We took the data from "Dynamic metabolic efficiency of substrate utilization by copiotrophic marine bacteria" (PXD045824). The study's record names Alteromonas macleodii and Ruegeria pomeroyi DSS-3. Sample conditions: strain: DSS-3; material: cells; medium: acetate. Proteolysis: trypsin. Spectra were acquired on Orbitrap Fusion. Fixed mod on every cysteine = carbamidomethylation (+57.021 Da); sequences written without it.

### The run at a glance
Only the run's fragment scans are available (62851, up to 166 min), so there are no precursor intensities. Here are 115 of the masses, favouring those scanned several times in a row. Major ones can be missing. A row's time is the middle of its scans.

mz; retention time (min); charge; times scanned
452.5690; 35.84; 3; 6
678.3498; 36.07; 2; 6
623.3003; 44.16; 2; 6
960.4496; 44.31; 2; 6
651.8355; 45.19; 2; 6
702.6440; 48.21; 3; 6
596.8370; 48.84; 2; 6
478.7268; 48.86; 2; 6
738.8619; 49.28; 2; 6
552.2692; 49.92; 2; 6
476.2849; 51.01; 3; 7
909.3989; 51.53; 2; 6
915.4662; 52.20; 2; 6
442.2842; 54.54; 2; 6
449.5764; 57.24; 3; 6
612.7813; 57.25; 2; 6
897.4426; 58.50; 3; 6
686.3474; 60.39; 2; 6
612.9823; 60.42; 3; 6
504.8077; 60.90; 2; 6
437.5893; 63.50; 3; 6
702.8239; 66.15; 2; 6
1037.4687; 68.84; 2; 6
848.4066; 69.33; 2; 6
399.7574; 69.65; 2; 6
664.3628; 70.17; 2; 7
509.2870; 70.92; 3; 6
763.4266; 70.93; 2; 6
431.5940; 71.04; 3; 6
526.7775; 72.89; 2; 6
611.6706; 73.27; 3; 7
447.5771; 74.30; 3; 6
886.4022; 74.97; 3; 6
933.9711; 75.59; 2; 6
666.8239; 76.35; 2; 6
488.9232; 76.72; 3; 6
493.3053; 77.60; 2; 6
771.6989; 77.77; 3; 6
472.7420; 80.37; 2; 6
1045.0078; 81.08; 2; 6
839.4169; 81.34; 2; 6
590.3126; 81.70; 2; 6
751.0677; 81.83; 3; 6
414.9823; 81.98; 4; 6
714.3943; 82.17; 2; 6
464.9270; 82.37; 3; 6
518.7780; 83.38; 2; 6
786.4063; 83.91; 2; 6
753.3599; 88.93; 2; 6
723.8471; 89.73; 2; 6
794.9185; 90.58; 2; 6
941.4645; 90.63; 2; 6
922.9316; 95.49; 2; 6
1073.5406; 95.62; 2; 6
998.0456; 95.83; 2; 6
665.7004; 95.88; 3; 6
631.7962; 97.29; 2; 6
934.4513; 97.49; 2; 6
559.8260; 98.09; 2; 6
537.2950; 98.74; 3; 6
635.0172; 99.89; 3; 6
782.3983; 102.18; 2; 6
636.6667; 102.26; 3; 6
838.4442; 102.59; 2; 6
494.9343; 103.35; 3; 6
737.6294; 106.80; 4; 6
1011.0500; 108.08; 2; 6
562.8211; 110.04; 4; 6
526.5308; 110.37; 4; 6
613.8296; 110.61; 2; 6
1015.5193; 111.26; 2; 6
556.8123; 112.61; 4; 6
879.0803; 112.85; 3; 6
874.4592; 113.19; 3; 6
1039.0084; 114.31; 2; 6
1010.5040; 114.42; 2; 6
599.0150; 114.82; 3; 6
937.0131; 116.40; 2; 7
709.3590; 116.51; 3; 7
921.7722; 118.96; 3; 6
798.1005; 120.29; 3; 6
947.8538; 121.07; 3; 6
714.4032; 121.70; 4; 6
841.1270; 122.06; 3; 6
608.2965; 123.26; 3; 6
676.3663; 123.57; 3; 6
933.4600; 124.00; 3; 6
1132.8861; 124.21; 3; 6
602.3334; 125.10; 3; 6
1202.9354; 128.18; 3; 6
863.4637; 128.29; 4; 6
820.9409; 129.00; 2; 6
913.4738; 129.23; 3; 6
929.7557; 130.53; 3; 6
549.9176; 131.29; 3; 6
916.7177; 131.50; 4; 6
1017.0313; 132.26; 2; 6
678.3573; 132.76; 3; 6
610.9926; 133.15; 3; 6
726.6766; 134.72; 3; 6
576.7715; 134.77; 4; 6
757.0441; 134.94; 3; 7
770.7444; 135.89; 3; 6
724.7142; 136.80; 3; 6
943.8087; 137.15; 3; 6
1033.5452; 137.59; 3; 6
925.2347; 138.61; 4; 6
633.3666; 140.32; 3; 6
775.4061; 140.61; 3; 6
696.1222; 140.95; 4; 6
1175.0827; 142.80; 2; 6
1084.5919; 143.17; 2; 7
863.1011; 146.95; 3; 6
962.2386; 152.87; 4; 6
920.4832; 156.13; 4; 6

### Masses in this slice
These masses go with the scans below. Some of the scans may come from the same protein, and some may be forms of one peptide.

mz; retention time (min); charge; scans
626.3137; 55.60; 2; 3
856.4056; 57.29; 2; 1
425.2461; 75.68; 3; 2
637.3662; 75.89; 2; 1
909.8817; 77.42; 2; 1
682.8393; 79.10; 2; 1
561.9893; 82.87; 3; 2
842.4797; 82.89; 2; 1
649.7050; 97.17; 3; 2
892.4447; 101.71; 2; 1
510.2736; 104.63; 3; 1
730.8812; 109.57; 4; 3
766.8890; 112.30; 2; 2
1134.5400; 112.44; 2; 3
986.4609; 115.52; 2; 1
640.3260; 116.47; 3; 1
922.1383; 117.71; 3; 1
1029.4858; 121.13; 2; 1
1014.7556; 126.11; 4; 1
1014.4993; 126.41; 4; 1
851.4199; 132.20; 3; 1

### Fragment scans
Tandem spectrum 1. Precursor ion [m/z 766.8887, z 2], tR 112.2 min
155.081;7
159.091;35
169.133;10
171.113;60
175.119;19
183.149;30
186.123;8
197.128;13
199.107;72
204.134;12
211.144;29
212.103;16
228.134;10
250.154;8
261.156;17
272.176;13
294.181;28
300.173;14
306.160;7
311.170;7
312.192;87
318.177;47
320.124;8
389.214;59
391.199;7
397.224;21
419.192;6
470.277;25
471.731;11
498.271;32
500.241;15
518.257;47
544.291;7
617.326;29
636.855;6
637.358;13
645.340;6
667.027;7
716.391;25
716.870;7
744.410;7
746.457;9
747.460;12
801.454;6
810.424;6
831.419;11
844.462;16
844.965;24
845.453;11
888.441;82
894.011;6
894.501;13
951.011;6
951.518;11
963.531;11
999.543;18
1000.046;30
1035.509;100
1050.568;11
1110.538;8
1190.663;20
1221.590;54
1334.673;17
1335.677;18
Peptide call: TPLWFGDVVEAGGGK - high
Ion assignments:
159.091 W immonium
171.113 a2
183.149 int(PL-CO)
186.123 y2-H2O
199.107 b2
204.134 y2
211.144 int(PL)
261.156 y3
272.176 int(LW-CO)
294.181 b3-H2O
300.173 int(LW)
312.192 b3
318.177 y4
320.124 int(FGD)
389.214 y5
397.224 int(PLW)
419.192 int(FGDV)
470.277 a4
498.271 b4
500.241 y6-H2O
518.257 y6
544.291 int(PLWF)
617.326 y7
645.340 b5
716.391 y8
831.419 y9
888.441 y10
1035.509 y11
1221.590 y12
1334.673 y13
1335.677 y13 isotope

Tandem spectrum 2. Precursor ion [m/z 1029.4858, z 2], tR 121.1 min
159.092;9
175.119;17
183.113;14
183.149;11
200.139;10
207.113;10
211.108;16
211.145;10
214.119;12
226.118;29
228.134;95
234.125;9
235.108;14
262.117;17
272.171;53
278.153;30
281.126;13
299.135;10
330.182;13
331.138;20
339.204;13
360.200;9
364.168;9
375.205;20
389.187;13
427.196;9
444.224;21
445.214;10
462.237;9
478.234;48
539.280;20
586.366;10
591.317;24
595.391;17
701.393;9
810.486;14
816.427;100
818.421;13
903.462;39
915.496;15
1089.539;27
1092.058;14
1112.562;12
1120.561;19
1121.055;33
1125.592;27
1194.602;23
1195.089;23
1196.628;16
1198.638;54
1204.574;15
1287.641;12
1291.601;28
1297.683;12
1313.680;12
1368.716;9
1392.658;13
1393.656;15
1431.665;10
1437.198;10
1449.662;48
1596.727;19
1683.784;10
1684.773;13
Peptide call: LNFSFGTSDWSPQIAEMK - high
Ion assignments:
159.092 W immonium
200.139 a2
207.113 int(FS-CO)
211.108 b2-NH3
226.118 int(PQ)
228.134 b2
234.125 int(NF-CO)
235.108 int(FS)
262.117 int(NF)
278.153 y2
339.204 int(PQI)
375.205 b3
389.187 y3-H2O
444.224 b4-H2O
445.214 b4-NH3
462.237 b4
478.234 y4
539.280 int(PQIAE)
591.317 y5
816.427 y7
903.462 y8
1089.539 y9
1204.574 y10
1291.601 y11
1392.658 y12
1393.656 y12 isotope
1431.665 y13-H2O
1449.662 y13
1596.727 y14
1683.784 y15
1684.773 y15 isotope

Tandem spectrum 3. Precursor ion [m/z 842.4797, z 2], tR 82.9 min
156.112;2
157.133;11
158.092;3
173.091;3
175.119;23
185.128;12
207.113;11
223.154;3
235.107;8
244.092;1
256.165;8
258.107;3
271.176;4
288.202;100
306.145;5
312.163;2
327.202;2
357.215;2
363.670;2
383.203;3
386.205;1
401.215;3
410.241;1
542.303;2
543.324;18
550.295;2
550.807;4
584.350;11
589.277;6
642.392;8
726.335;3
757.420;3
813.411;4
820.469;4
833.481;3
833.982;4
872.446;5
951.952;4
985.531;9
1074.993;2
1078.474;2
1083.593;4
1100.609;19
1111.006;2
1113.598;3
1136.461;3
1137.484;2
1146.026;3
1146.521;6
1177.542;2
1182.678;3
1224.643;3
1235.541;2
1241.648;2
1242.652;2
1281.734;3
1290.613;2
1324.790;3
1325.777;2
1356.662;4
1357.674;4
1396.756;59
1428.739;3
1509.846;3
Peptide call: AIATARPPAYAVVDLR - high
Ion assignments:
157.133 a2
158.092 y1-NH3
173.091 int(AT)
175.119 y1
185.128 b2
207.113 int(AY-CO)
235.107 int(AY)
256.165 b3
271.176 y2-NH3
288.202 y2
306.145 int(AYA)
357.215 b4
386.205 y3-NH3
410.241 b5-H2O
542.303 b11²⁺
550.807 y10²⁺
584.350 b6
833.481 parent-H2O²⁺
833.982 parent-H2O²⁺ isotope
1083.593 b11
1100.609 y10
1281.734 b13
1396.756 b14
1509.846 b15
Probably mixed in: AIAADQQLDDVPGTLR [z=2] - b4 327.202, y5 543.324, y6 642.392, y7 757.420, y8 872.446, y9 985.531, y11 1241.648

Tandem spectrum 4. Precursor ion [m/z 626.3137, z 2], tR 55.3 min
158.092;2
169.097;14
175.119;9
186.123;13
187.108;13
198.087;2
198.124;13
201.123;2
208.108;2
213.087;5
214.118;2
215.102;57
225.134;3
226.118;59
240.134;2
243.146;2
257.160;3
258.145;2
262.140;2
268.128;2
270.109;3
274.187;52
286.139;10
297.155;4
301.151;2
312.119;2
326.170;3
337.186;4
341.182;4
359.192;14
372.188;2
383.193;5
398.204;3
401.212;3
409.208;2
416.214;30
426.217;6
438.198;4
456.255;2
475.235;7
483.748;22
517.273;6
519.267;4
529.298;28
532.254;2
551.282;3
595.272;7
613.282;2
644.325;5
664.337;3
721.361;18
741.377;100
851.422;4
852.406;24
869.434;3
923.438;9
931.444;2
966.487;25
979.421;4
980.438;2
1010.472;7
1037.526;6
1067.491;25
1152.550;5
Peptide call: VDAPQPDIGPDK - high
Ion assignments:
169.097 int(AP)
187.108 a2
198.124 int(PQ-CO)
213.087 int(PD)
215.102 b2
226.118 int(PQ)
258.145 a3
262.140 y2
268.128 b3-H2O
270.109 int(GPD)
286.139 b3
297.155 int(APQ)
326.170 int(PDI)
341.182 y3-H2O
359.192 y3
383.193 b4
398.204 y4-H2O
416.214 y4
426.217 y8-H2O²⁺
438.198 int(PQPD)
475.235 y9-NH3²⁺
483.748 y9²⁺
519.267 y10²⁺
529.298 y5
551.282 int(PQPDI)
595.272 int(PDIGPD)
644.325 y6
741.377 y7
851.422 y8-H2O
852.406 y8-NH3
869.434 y8
966.487 y9
1037.526 y10
1152.550 y11
Probably mixed in: GKGSAMGFGADVR [z=2] - y1 175.119, b2 186.123, b3 243.146, y2 274.187, b5 401.212, y5 517.273, b6 532.254, y6 664.337, y7 721.361, y9 923.438, y10 1010.472, y11 1067.491

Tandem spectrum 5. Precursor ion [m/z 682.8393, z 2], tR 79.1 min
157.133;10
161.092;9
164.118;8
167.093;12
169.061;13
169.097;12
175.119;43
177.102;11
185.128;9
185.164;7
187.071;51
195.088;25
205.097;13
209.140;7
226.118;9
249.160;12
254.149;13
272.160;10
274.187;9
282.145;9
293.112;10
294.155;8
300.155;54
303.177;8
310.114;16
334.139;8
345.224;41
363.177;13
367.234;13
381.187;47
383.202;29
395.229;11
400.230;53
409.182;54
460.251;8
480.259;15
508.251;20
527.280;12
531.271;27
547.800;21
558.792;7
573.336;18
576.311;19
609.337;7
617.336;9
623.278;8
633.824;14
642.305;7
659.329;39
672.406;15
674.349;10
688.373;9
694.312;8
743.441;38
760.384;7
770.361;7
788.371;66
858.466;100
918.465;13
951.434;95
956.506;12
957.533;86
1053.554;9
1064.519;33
Peptide call: EGLLYEQMPQR with an M+1 precursor - fairly high
Ion assignments:
169.061 b2-H2O
175.119 y1
187.071 b2
226.118 int(PQ)
272.160 a3
282.145 b3-H2O
293.112 int(YE)
300.155 b3
303.177 y2
383.202 y3-NH3
395.229 b4-H2O
400.230 y3
531.271 y4
642.305 y5-NH3
659.329 y5
770.361 y6-H2O
788.371 y6
951.434 y7
1064.519 y8
Probably mixed in: VDGHVDAVLDAVR [z=2] - y2 274.187, y3 345.224, b4 409.182, y4 460.251, b5 508.251, y5 573.336, b6 623.278, y6 672.406, b7 694.312, y7 743.441, y8 858.466, y9 957.533

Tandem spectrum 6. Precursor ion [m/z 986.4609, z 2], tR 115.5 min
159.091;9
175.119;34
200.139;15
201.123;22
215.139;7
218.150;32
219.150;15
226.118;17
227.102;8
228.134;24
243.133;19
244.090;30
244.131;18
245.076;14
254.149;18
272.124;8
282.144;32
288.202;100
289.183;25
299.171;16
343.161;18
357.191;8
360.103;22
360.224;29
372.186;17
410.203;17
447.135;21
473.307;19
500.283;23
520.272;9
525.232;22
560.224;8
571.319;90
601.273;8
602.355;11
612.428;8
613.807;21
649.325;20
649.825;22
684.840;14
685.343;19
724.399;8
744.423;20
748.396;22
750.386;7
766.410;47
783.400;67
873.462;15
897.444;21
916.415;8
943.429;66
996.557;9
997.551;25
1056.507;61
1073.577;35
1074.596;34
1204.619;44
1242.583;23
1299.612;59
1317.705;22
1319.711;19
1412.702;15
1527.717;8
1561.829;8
Peptide call: LSDEDLGWLCPDAPDLR - high
Ion assignments:
159.091 W immonium
175.119 y1
201.123 b2
288.202 y2
357.191 int(LGW)
360.103 int(DED)
447.135 int(SDED)
500.283 y4
560.224 b5
571.319 y5
783.400 y7
916.415 b8
943.429 y8
1056.507 y9
1242.583 y10
1299.612 y11
1412.702 y12
1527.717 y13

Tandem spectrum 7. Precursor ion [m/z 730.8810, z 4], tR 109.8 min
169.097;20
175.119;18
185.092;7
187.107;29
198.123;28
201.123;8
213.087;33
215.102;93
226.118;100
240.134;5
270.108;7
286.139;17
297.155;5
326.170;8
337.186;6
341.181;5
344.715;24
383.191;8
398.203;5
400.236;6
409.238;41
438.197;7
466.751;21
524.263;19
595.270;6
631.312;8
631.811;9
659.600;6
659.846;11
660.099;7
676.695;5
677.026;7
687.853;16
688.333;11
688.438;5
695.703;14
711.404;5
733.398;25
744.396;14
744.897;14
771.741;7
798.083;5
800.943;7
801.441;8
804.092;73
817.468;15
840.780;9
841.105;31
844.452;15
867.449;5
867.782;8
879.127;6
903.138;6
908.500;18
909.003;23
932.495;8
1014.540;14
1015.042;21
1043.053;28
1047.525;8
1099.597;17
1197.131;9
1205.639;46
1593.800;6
Compared with scan 4, the neutral mass is about 1668.88 Da heavier. Shared peaks include scan 4's b2, b3 and b4.
Peptide call: VDAPQPDIGPDKSLLLVDDDEPFLRR - high
Ion assignments:
169.097 int(AP)
175.119 y1
185.092 int(PD-CO)
187.107 a2
198.123 int(PQ-CO)
201.123 int(SL)
213.087 int(PD)
215.102 b2
226.118 int(PQ)
270.108 int(GPD)
286.139 b3
297.155 int(APQ)
326.170 int(PDI)
341.181 int(PDK)
344.715 y5²⁺
383.191 b4
398.203 int(GPDK)
400.236 y6-H2O²⁺
409.238 y6²⁺
438.197 int(PQPD)
466.751 y7²⁺
524.263 y8²⁺
595.270 int(PDIGPD)
631.312 y10²⁺
631.811 y10²⁺ isotope
659.600 y23⁴⁺
659.846 y23⁴⁺ isotope
660.099 y23⁴⁺ 2nd isotope
676.695 y17³⁺
677.026 y17³⁺ isotope
687.853 y11²⁺
695.703 y18³⁺
733.398 y19³⁺
744.396 y12²⁺
744.897 y12²⁺ isotope
771.741 y20³⁺
800.943 y13²⁺
801.441 y13²⁺ isotope
804.092 y21³⁺
817.468 y6
844.452 y14²⁺
879.127 y23³⁺
908.500 y15²⁺
909.003 y15²⁺ isotope
932.495 y7
1014.540 y17²⁺
1015.042 y17²⁺ isotope
1043.053 y18²⁺
1047.525 y8
1099.597 y19²⁺
1197.131 y21-NH3²⁺
1205.639 y21²⁺

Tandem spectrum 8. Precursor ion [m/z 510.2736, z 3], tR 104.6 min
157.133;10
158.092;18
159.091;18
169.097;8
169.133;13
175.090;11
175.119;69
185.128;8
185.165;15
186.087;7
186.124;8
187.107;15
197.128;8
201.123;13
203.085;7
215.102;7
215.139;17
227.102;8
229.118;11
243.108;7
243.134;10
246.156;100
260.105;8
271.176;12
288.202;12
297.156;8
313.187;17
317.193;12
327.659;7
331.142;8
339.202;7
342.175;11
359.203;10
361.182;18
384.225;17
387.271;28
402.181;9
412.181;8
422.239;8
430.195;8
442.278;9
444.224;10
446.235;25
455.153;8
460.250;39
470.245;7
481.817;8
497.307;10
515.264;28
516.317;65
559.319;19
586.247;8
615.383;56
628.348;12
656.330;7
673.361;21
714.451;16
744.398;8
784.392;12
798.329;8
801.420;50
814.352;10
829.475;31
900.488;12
Peptide call: LEDGNGLDVVEVLR with an M+1 precursor - high
Ion assignments:
158.092 y1-NH3
175.119 y1
215.139 a2
243.134 b2
271.176 y2-NH3
288.202 y2
342.175 int(GNGL)
387.271 y3
516.317 y4
586.247 b6
615.383 y5
714.451 y6
814.352 b8
829.475 y7

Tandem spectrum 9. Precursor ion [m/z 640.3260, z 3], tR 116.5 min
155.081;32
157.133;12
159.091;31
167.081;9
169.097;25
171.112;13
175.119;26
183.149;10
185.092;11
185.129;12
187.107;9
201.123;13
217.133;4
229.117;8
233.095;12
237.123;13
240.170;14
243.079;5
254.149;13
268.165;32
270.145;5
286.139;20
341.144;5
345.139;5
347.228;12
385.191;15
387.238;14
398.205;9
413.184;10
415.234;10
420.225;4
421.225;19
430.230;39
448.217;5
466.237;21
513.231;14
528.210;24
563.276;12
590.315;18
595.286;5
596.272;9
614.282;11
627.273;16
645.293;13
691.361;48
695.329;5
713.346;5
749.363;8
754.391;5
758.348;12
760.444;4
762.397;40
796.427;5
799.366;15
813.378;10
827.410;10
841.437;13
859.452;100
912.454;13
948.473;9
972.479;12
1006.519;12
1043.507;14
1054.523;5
Peptide call: EMGIDVPGLFPATGADTVK with an M+1 precursor - fairly high
Ion assignments:
155.081 int(PG)
169.097 int(PA)
171.112 int(GI)
201.123 int(TV)
229.117 int(ID)
233.095 a2
243.079 b2-H2O
254.149 int(VPG)
268.165 int(PGL)
270.145 int(PAT)
286.139 int(GID)
345.139 int(TGAD)
347.228 y3
398.205 int(PATGA)
413.184 b4-H2O
415.234 int(PGLF)
421.225 y9-H2O²⁺
430.230 y9²⁺
513.231 int(PATGAD)
528.210 b5-H2O
590.315 y6
645.293 b6
691.361 y7
762.397 y8
799.366 b8
841.437 y9-H2O
859.452 y9
912.454 b9
1006.519 y10

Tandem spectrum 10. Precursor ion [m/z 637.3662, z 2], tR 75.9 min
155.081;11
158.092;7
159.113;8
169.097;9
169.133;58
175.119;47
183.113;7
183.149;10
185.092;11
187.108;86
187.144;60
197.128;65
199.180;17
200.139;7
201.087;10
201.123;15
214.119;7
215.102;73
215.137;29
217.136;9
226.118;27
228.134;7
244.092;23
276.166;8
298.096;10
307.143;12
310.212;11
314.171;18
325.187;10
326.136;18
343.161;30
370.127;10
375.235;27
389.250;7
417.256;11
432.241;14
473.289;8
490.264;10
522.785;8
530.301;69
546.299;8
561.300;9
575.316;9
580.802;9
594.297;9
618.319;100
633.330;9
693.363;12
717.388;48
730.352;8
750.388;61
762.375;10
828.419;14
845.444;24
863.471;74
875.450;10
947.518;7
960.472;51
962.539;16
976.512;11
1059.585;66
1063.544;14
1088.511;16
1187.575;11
Peptide call: TIPVIGFEGGKR - high
Ion assignments:
158.092 y1-NH3
175.119 y1
187.144 a2
197.128 b2-H2O
215.137 b2
244.092 int(EGG)
310.212 int(IPV)
417.256 y4
432.241 y8²⁺
530.301 y10²⁺
546.299 y5
693.363 y6
750.388 y7
863.471 y8
962.539 y9
1059.585 y10
Probably mixed in: DVVDQVGADVTR [z=2] - b2 215.102, y2 276.166, b3 314.171, y3 375.235, y4 490.264, y5 561.300, y6 618.319, y7 717.388, y8 845.444, y9 960.472

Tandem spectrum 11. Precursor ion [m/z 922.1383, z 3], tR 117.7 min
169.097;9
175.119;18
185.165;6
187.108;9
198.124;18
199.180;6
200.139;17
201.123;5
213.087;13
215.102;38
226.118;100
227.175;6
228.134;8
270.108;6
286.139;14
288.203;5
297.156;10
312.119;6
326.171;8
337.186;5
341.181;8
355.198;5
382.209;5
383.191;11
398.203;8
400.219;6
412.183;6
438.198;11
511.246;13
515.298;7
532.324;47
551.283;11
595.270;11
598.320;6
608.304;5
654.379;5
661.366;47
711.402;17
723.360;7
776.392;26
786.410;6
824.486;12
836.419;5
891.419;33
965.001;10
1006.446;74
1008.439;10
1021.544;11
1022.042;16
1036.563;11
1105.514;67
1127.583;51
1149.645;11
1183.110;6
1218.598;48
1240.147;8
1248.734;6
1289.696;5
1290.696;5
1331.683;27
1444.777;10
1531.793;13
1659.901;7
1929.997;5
Against scan 7, the neutral mass is about 156.10 Da lighter. The peaks in common include scan 7's b2, b3, b4 and y1. Moved by the same mass, divided by the ion's charge: scan 7's y6 to 661.366 (y5 here), y7 to 776.392 (y6 here), y8 to 891.419 (y7 here), y18²⁺ to 965.001 (y17²⁺ here), y19²⁺ to 1021.544 (y18²⁺ here).
Peptide call: VDAPQPDIGPDKSLLLVDDDEPFLR - high
Ion assignments:
169.097 int(AP)
175.119 y1
187.108 a2
198.124 int(PQ-CO)
199.180 int(LL-CO)
201.123 int(SL)
213.087 int(PD)
215.102 b2
226.118 int(PQ)
227.175 int(LL)
270.108 int(GPD)
286.139 b3
288.203 y2
297.156 int(APQ)
326.171 int(PDI)
341.181 int(PDK)
355.198 a4
383.191 b4
398.203 int(GPDK)
412.183 int(DAPQ)
438.198 int(PQPD)
511.246 b5
515.298 y4-NH3
532.324 y4
551.283 int(PQPDI)
595.270 int(PDIGPD)
608.304 b6
654.379 int(PDKSLL)
661.366 y5
776.392 y6
836.419 b8
891.419 y7
965.001 y17²⁺
1006.446 y8
1021.544 y18²⁺
1022.042 y18²⁺ isotope
1105.514 b11
1127.583 y20²⁺
1218.598 y10
1240.147 y22²⁺
1331.683 y11
1444.777 y12
1531.793 y13
1659.901 b16

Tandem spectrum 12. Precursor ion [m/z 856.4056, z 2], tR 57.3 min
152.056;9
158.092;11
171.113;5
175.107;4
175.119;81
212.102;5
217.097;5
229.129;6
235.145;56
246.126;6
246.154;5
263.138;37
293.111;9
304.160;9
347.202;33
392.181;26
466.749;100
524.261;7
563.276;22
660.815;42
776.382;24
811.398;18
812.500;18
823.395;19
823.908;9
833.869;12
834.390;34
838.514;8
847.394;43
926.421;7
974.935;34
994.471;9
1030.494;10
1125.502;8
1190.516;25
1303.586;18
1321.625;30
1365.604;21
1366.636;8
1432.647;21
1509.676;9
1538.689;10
Peptide call: VYELCDRNVSETAR - high
Ion assignments:
158.092 y1-NH3
175.119 y1
229.129 y2-NH3
235.145 a2
246.154 y2
263.138 b2
293.111 int(YE)
347.202 y3
392.181 b3
466.749 y8²⁺
524.261 y9²⁺
563.276 y5
660.815 y11²⁺
776.382 y7
847.394 parent-H2O²⁺
1030.494 y9-NH3
1190.516 y10-NH3
1303.586 y11-NH3
1365.604 b11
1432.647 y12-NH3

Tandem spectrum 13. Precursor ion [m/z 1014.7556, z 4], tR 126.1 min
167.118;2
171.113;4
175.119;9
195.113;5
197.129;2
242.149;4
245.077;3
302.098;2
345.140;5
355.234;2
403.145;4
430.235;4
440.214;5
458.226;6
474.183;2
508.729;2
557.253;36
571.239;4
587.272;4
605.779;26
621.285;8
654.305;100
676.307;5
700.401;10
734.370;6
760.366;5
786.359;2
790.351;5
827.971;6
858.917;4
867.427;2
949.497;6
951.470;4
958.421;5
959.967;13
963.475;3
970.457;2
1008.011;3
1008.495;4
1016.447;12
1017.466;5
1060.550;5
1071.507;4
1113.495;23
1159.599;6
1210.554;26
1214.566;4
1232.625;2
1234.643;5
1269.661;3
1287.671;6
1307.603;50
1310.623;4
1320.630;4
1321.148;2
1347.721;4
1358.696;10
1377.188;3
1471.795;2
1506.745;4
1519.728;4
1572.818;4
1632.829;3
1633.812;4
Peptide call: IGATDYLSKP[+15.9949]ADATDITNALLATGDELPPPPENPMSADR with an M+2 precursor - medium; or IGATDYLSKPADATDITNALLATGDELP[+15.9949]PPPENPMSADR with an M+2 precursor - very low
The doubt is over which residue is modified.
Ion assignments (best match):
167.118 int(PP-CO)
171.113 b2
175.119 y1
195.113 int(PP)
242.149 b3
245.077 int(DE)
302.098 int(GDE)
345.140 int(GATD)
403.145 int(DATD)
440.214 b5-H2O
458.226 b5
508.729 y9²⁺
557.253 y10²⁺
605.779 y11²⁺
621.285 b6
654.305 y12²⁺
676.307 y6
734.370 b7
790.351 y7
949.497 b9
1016.447 y9
1113.495 y10
1210.554 y11
1307.603 y12

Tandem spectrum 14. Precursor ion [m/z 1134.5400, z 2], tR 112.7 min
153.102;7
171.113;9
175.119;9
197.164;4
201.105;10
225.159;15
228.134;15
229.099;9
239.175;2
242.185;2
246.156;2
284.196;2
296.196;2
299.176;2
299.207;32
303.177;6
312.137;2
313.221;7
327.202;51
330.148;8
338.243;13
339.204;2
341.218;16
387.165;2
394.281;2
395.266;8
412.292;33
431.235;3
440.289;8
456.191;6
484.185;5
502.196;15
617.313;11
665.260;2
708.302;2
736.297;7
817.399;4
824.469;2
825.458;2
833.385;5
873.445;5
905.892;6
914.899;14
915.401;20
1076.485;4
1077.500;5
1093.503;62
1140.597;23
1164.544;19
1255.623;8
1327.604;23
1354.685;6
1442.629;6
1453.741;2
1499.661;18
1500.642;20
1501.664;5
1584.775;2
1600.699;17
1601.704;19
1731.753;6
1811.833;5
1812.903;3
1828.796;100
Peptide call: IGLGVPMTGDYAPYSEWQGAR - high
Ion assignments:
153.102 b2-H2O
171.113 b2
175.119 y1
201.105 int(PM-CO)
228.134 int(GLG)
229.099 int(PM)
246.156 y2
284.196 b3
303.177 y3
312.137 int(PMT-H2O)
313.221 a4
327.202 int(GLGV)
330.148 int(PMT)
341.218 b4
412.292 a5
431.235 y4
440.289 b5
502.196 int(PMTGD)
617.313 y5
665.260 int(PMTGDY)
833.385 y7
905.892 y16-H2O²⁺
914.899 y16²⁺
915.401 y16²⁺ isotope
1076.485 y9-NH3
1093.503 y9
1164.544 y10
1327.604 y11
1442.629 y12
1499.661 y13
1600.699 y14
1601.704 y14 isotope
1731.753 y15
1828.796 y16

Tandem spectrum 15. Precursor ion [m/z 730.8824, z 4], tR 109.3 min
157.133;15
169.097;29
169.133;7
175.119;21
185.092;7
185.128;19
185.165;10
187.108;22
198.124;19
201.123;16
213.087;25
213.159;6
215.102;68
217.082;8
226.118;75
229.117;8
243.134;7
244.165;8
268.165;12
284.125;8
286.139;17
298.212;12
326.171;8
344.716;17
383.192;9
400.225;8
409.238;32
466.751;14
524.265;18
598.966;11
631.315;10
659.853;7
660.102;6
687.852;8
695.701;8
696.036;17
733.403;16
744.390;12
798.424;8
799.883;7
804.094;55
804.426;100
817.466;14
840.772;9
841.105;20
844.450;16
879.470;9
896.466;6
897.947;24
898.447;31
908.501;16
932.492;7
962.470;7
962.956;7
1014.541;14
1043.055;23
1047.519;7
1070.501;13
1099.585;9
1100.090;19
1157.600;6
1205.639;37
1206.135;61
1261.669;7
Same precursor as scan 7. The peaks in common include scan 7's y15²⁺, y17²⁺, y18²⁺, y18³⁺, y19²⁺, y19³⁺, y21²⁺ and y21³⁺.
Peptide call: VDAPQPDIGPDKSLLLVDDDEPFLRR - high
Ion assignments:
169.097 int(AP)
175.119 y1
185.092 int(PD-CO)
185.165 int(LV-CO)
187.108 a2
198.124 int(PQ-CO)
201.123 int(SL)
213.087 int(PD)
213.159 int(LV)
215.102 b2
226.118 int(PQ)
229.117 int(DI)
268.165 int(IGP)
284.125 int(DAP)
286.139 b3
326.171 int(PDI)
344.716 y5²⁺
383.192 b4
400.225 y6-H2O²⁺
409.238 y6²⁺
466.751 y7²⁺
524.265 y8²⁺
631.315 y10²⁺
687.852 y11²⁺
695.701 y18³⁺
696.036 y18³⁺ isotope
733.403 y19³⁺
744.390 y12²⁺
804.094 y21³⁺
804.426 y21³⁺ isotope
817.466 y6
844.450 y14²⁺
908.501 y15²⁺
932.492 y7
1014.541 y17²⁺
1043.055 y18²⁺
1047.519 y8
1099.585 y19²⁺
1100.090 y19²⁺ isotope
1205.639 y21²⁺
1206.135 y21²⁺ isotope

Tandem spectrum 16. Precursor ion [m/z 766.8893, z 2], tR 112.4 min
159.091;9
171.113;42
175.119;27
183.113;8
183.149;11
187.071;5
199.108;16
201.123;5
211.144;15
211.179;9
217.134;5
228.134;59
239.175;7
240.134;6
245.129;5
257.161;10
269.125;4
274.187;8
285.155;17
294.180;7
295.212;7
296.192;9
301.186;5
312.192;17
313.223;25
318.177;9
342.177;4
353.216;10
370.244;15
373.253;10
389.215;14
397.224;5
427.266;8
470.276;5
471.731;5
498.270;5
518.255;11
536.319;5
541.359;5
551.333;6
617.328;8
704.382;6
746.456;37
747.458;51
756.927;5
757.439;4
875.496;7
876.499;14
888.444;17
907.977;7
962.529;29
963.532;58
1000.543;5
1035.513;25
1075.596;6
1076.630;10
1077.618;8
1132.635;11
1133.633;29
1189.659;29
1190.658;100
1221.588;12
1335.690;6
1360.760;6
Same precursor as scan 1 and at about the same time. The peaks in common include scan 1's b4, y4, y5, y6, y7, y10, y11 and y12.
Peptide call: TPLWFGDVVEAGGGK - high
Ion assignments:
159.091 W immonium
171.113 a2
199.108 b2
294.180 b3-H2O
312.192 b3
318.177 y4
389.215 y5
397.224 int(PLW)
470.276 a4
498.270 b4
518.255 y6
617.328 y7
888.444 y10
1035.513 y11
1221.588 y12
Probably mixed in: GLGIGGLSEPLYVVR [z=2] - y1 175.119, b3 228.134, y2 274.187, y3 373.253, y4 536.319, y6 746.456, y7 875.496, y8 962.529, y10 1132.635, y11 1189.659

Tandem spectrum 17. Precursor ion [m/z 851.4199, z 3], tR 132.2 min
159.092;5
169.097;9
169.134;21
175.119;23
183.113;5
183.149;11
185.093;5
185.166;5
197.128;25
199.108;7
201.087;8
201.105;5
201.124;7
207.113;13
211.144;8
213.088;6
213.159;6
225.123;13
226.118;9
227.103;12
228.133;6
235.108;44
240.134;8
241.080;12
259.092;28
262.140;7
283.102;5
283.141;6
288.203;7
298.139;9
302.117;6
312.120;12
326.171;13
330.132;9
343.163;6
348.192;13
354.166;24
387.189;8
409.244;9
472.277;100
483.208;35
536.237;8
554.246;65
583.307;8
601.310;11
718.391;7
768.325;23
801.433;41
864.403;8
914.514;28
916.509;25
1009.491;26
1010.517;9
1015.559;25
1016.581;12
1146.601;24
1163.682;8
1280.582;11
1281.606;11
Peptide call: no peptide assigned

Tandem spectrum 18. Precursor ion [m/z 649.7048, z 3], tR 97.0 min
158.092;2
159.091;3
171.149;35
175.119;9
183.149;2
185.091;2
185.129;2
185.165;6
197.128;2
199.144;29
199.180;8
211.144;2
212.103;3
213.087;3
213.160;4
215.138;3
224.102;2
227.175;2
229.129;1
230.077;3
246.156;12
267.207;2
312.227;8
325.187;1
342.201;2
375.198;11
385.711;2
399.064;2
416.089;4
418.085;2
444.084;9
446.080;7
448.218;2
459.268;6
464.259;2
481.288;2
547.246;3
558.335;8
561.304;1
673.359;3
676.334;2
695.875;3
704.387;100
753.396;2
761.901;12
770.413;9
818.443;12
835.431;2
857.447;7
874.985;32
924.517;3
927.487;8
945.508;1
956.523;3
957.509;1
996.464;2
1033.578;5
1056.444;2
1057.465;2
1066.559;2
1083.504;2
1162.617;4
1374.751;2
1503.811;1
Peptide call: VVLIDPNIRPALVGDEAR - high
Ion assignments:
158.092 y1-NH3
171.149 a2
175.119 y1
185.091 int(DP-CO)
185.129 int(AL)
185.165 int(VL-CO)
199.144 b2
199.180 int(LI-CO)
212.103 int(PN)
213.087 int(DP)
213.160 int(VL)
227.175 int(LI)
229.129 y2-NH3
246.156 y2
312.227 b3
325.187 int(PNI)
342.201 int(LID)
375.198 y3
481.288 int(PNIR)
547.246 y5
695.875 y13-NH3²⁺
704.387 y13²⁺
761.901 y14²⁺
818.443 y15²⁺
874.985 y16²⁺
924.517 y17²⁺
927.487 y9
1066.559 y10-NH3

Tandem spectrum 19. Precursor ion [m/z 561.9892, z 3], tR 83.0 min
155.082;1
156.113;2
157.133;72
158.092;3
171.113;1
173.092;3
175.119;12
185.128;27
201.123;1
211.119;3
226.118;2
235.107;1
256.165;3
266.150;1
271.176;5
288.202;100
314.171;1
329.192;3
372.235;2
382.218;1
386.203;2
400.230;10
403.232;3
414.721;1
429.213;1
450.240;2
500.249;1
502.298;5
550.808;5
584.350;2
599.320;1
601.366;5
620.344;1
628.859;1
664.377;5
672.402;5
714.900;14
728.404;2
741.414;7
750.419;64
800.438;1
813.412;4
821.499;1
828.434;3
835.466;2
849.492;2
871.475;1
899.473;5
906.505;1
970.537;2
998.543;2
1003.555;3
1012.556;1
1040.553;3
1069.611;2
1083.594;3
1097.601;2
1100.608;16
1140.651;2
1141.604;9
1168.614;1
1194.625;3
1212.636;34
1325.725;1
The same neutral mass as scan 3, at another charge and at about the same time. Shared peaks include scan 3's b2, b3, b6, b11, y1, y2, y10 and y10²⁺.
Peptide call: AIATARPPAYAVVDLR - high
Ion assignments:
155.082 int(AT-H2O)
157.133 a2
158.092 y1-NH3
171.113 int(AV)
173.092 int(AT)
175.119 y1
185.128 b2
235.107 int(AY)
256.165 b3
266.150 int(PPA)
271.176 y2-NH3
288.202 y2
314.171 int(VVD)
329.192 int(TAR)
386.203 y3-NH3
400.230 int(ATAR)
403.232 y3
429.213 int(PPAY)
500.249 int(PPAYA)
502.298 y4
550.808 y10²⁺
584.350 b6
599.320 int(PPAYAV)
601.366 y5
620.344 y11-NH3²⁺
628.859 y11²⁺
664.377 y12²⁺
672.402 y6
714.900 y13²⁺
741.414 y14-H2O²⁺
750.419 y14²⁺
821.499 a9
835.466 y7
849.492 b9
906.505 y8
1003.555 y9
1012.556 b10
1083.594 b11
1100.608 y10

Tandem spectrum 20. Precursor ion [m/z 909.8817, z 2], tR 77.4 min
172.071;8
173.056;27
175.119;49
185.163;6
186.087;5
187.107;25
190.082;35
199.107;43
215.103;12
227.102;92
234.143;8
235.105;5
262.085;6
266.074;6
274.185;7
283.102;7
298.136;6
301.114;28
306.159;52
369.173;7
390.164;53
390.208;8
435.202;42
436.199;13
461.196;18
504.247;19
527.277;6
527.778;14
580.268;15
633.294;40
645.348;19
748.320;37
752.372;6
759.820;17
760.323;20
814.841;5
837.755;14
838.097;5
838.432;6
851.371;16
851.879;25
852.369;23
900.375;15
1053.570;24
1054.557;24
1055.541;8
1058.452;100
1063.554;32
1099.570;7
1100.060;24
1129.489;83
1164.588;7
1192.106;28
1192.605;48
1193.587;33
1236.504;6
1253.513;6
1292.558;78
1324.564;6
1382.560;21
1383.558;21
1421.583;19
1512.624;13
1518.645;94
Peptide call: DGQPEYAFYDENSAGR - high
Ion assignments:
173.056 b2
175.119 y1
186.087 int(GQ)
199.107 int(PE-CO)
227.102 int(PE)
235.105 int(YA)
283.102 b3-H2O
301.114 b3
390.164 int(PEY)
390.208 y4
504.247 y5
633.294 y6
748.320 y7
759.820 y13²⁺
760.323 y13²⁺ isotope
852.369 y15²⁺
1058.452 y9
1129.489 y10
1292.558 y11
1421.583 y12
1518.645 y13

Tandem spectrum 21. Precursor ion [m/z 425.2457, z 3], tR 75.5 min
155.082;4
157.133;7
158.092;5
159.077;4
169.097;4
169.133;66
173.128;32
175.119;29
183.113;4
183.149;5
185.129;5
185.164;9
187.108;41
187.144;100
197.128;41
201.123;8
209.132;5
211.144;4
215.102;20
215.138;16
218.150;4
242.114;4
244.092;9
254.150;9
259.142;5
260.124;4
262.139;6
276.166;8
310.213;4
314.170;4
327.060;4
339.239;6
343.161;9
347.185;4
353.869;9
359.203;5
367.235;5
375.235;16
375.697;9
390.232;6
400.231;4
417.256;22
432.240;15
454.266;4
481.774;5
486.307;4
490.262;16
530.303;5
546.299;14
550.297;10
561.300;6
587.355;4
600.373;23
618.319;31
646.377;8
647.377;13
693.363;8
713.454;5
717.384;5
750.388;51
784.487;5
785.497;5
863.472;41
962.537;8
The same neutral mass as scan 10, at another charge and at about the same time. Recurring here: scan 10's y4, y5, y6, y7, y8, y8²⁺, y9 and y10²⁺.
Peptide call: TIPVIGFEGGKR - high
Ion assignments:
158.092 y1-NH3
175.119 y1
183.149 int(IP-CO)
187.144 a2
197.128 b2-H2O
209.132 y4²⁺
211.144 int(IP)
215.138 b2
244.092 int(EGG)
310.213 int(IPV)
347.185 y6²⁺
353.869 y10³⁺
367.235 int(PVIG)
375.697 y7²⁺
400.231 y4-NH3
417.256 y4
432.240 y8²⁺
481.774 y9²⁺
530.303 y10²⁺
546.299 y5
693.363 y6
750.388 y7
863.472 y8
962.537 y9
Probably mixed in: DVVDQVGADVTR [z=3] - b2 215.102, y2 276.166, b3 314.170, y3 375.235, y4 490.262, y5 561.300, y6 618.319, y7 717.384

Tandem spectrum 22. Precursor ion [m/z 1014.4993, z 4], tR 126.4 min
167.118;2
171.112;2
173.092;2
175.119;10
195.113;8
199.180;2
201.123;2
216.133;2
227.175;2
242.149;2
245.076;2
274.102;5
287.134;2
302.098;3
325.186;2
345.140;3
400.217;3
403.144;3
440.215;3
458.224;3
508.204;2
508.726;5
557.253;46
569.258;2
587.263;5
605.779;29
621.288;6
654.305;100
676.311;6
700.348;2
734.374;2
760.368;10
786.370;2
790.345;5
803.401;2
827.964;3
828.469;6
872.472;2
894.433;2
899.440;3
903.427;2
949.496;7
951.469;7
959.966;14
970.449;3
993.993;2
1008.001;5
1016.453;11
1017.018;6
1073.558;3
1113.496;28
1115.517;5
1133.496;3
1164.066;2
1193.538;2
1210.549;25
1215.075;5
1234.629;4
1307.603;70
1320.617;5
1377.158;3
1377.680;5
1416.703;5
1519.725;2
Peptide call: IGATDYLSKP[+15.9949]ADATDITNALLATGDELPPPPENPMSADR with an M+1 precursor - fairly high
Ion assignments:
167.118 int(PP-CO)
171.112 b2
173.092 int(AT)
175.119 y1
195.113 int(PP)
199.180 int(LL-CO)
201.123 int(LS)
216.133 int(SK)
227.175 int(LL)
242.149 b3
245.076 int(DE)
274.102 int(TGD)
287.134 int(TNA)
302.098 int(GDE)
325.186 b4-H2O
345.140 int(GATD)
400.217 int(SKP[+15.9949]A)
403.144 int(DATD)
440.215 b5-H2O
458.224 b5
508.726 y9²⁺
557.253 y10²⁺
605.779 y11²⁺
621.288 b6
654.305 y12²⁺
676.311 y6
734.374 b7
790.345 y7
803.401 b8-H2O
949.496 b9
1016.453 y9
1113.496 y10
1193.538 y11-NH3
1210.549 y11
1307.603 y12

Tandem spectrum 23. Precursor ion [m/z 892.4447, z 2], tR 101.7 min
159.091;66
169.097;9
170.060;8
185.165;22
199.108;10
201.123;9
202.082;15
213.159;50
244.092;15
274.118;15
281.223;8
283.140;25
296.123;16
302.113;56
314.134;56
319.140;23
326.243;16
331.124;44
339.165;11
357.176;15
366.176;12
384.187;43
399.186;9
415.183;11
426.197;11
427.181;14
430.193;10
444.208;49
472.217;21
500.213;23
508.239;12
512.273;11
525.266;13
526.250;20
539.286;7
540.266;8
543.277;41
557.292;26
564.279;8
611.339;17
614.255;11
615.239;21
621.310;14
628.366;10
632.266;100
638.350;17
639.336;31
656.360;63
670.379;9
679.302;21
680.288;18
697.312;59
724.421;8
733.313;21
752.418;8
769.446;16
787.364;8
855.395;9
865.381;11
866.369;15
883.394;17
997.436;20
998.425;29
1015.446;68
Peptide call: VLISNEIPANTPTDWN - fairly high
Ion assignments:
159.091 W immonium
169.097 int(PA)
185.165 a2
199.108 int(TP)
201.123 int(IS)
202.082 int(SN)
213.159 b2
244.092 int(NE)
283.140 int(PAN)
296.123 int(PTD-H2O)
302.113 y2-NH3
314.134 int(PTD)
319.140 y2
326.243 b3
331.124 int(SNE)
339.165 int(NEI-H2O)
357.176 int(NEI)
384.187 int(PANT)
415.183 int(TPTD)
444.208 int(ISNE)
500.213 int(PTDW)
614.255 y5-H2O
615.239 y5-NH3
628.366 a6
632.266 y5
638.350 b6-H2O
639.336 b6-NH3
656.360 b6
733.313 y6
752.418 b7-NH3
769.446 b7
997.436 y9-H2O
998.425 y9-NH3
1015.446 y9

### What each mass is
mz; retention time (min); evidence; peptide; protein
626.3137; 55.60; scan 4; VDAPQPDIGPDK; regA
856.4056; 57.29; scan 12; VYELCDRNVSETAR; regA
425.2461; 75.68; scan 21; TIPVIGFEGGKR; Branched-chain amino acid ABC transporter, periplasmic branched-chain amino acid binding protein (Q5LSD8)
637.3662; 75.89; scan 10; TIPVIGFEGGKR; Branched-chain amino acid ABC transporter, periplasmic branched-chain amino acid binding protein (Q5LSD8)
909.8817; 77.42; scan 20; DGQPEYAFYDENSAGR; cscK
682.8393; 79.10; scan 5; EGLLYEQMPQR with an M+1 precursor; Phosphatase, Ppx/GppA family (Q5LUD7)
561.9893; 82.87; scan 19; AIATARPPAYAVVDLR; regA
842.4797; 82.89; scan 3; AIATARPPAYAVVDLR; regA
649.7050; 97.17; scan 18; VVLIDPNIRPALVGDEAR; cscK
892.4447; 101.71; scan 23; VLISNEIPANTPTDWN; Branched-chain amino acid ABC transporter, periplasmic branched-chain amino acid binding protein (Q5LSD8)
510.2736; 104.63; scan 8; LEDGNGLDVVEVLR with an M+1 precursor; regA
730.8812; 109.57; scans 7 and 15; VDAPQPDIGPDKSLLLVDDDEPFLRR; regA
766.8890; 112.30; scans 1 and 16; TPLWFGDVVEAGGGK; Branched-chain amino acid ABC transporter, periplasmic branched-chain amino acid binding protein (Q5LSD8)
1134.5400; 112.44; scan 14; IGLGVPMTGDYAPYSEWQGAR; Branched-chain amino acid ABC transporter, periplasmic branched-chain amino acid binding protein (Q5LSD8)
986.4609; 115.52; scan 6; LSDEDLGWLCPDAPDLR; cscK
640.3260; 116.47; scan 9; EMGIDVPGLFPATGADTVK with an M+1 precursor; Branched-chain amino acid ABC transporter, periplasmic branched-chain amino acid binding protein (Q5LSD8)
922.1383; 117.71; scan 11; VDAPQPDIGPDKSLLLVDDDEPFLR; regA
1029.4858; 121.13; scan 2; LNFSFGTSDWSPQIAEMK; Branched-chain amino acid ABC transporter, periplasmic branched-chain amino acid binding protein (Q5LSD8)
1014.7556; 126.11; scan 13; IGATDYLSKP[+15.9949]ADATDITNALLATGDELPPPPENPMSADR with an M+2 precursor (site uncertain); regA
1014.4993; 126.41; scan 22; IGATDYLSKP[+15.9949]ADATDITNALLATGDELPPPPENPMSADR with an M+1 precursor; regA
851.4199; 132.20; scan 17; no label; -

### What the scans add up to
- Scans 1, 2, 9, 10, 14, 16, 21 and 23: 6 peptides of Branched-chain amino acid ABC transporter, periplasmic branched-chain amino acid binding protein (SPO1830, Q5LSD8). These scans cover residues 26-46, 174-188, 193-210, 292-310 and 357-384 of its 384 residues.
- Scans 3, 4, 7, 8, 11, 12, 13, 15, 19 and 22: 7 peptides of Photosynthetic apparatus regulatory protein RegA (regA, A0A5C6). These scans cover residues 2-27, 50-79, 105-143 and 152-165 of its 184 residues.
- Scans 6, 18 and 20: 3 peptides of Fructokinase (cscK, Q5LKV3). These scans cover residues 91-106, 151-168 and 185-201 of its 313 residues.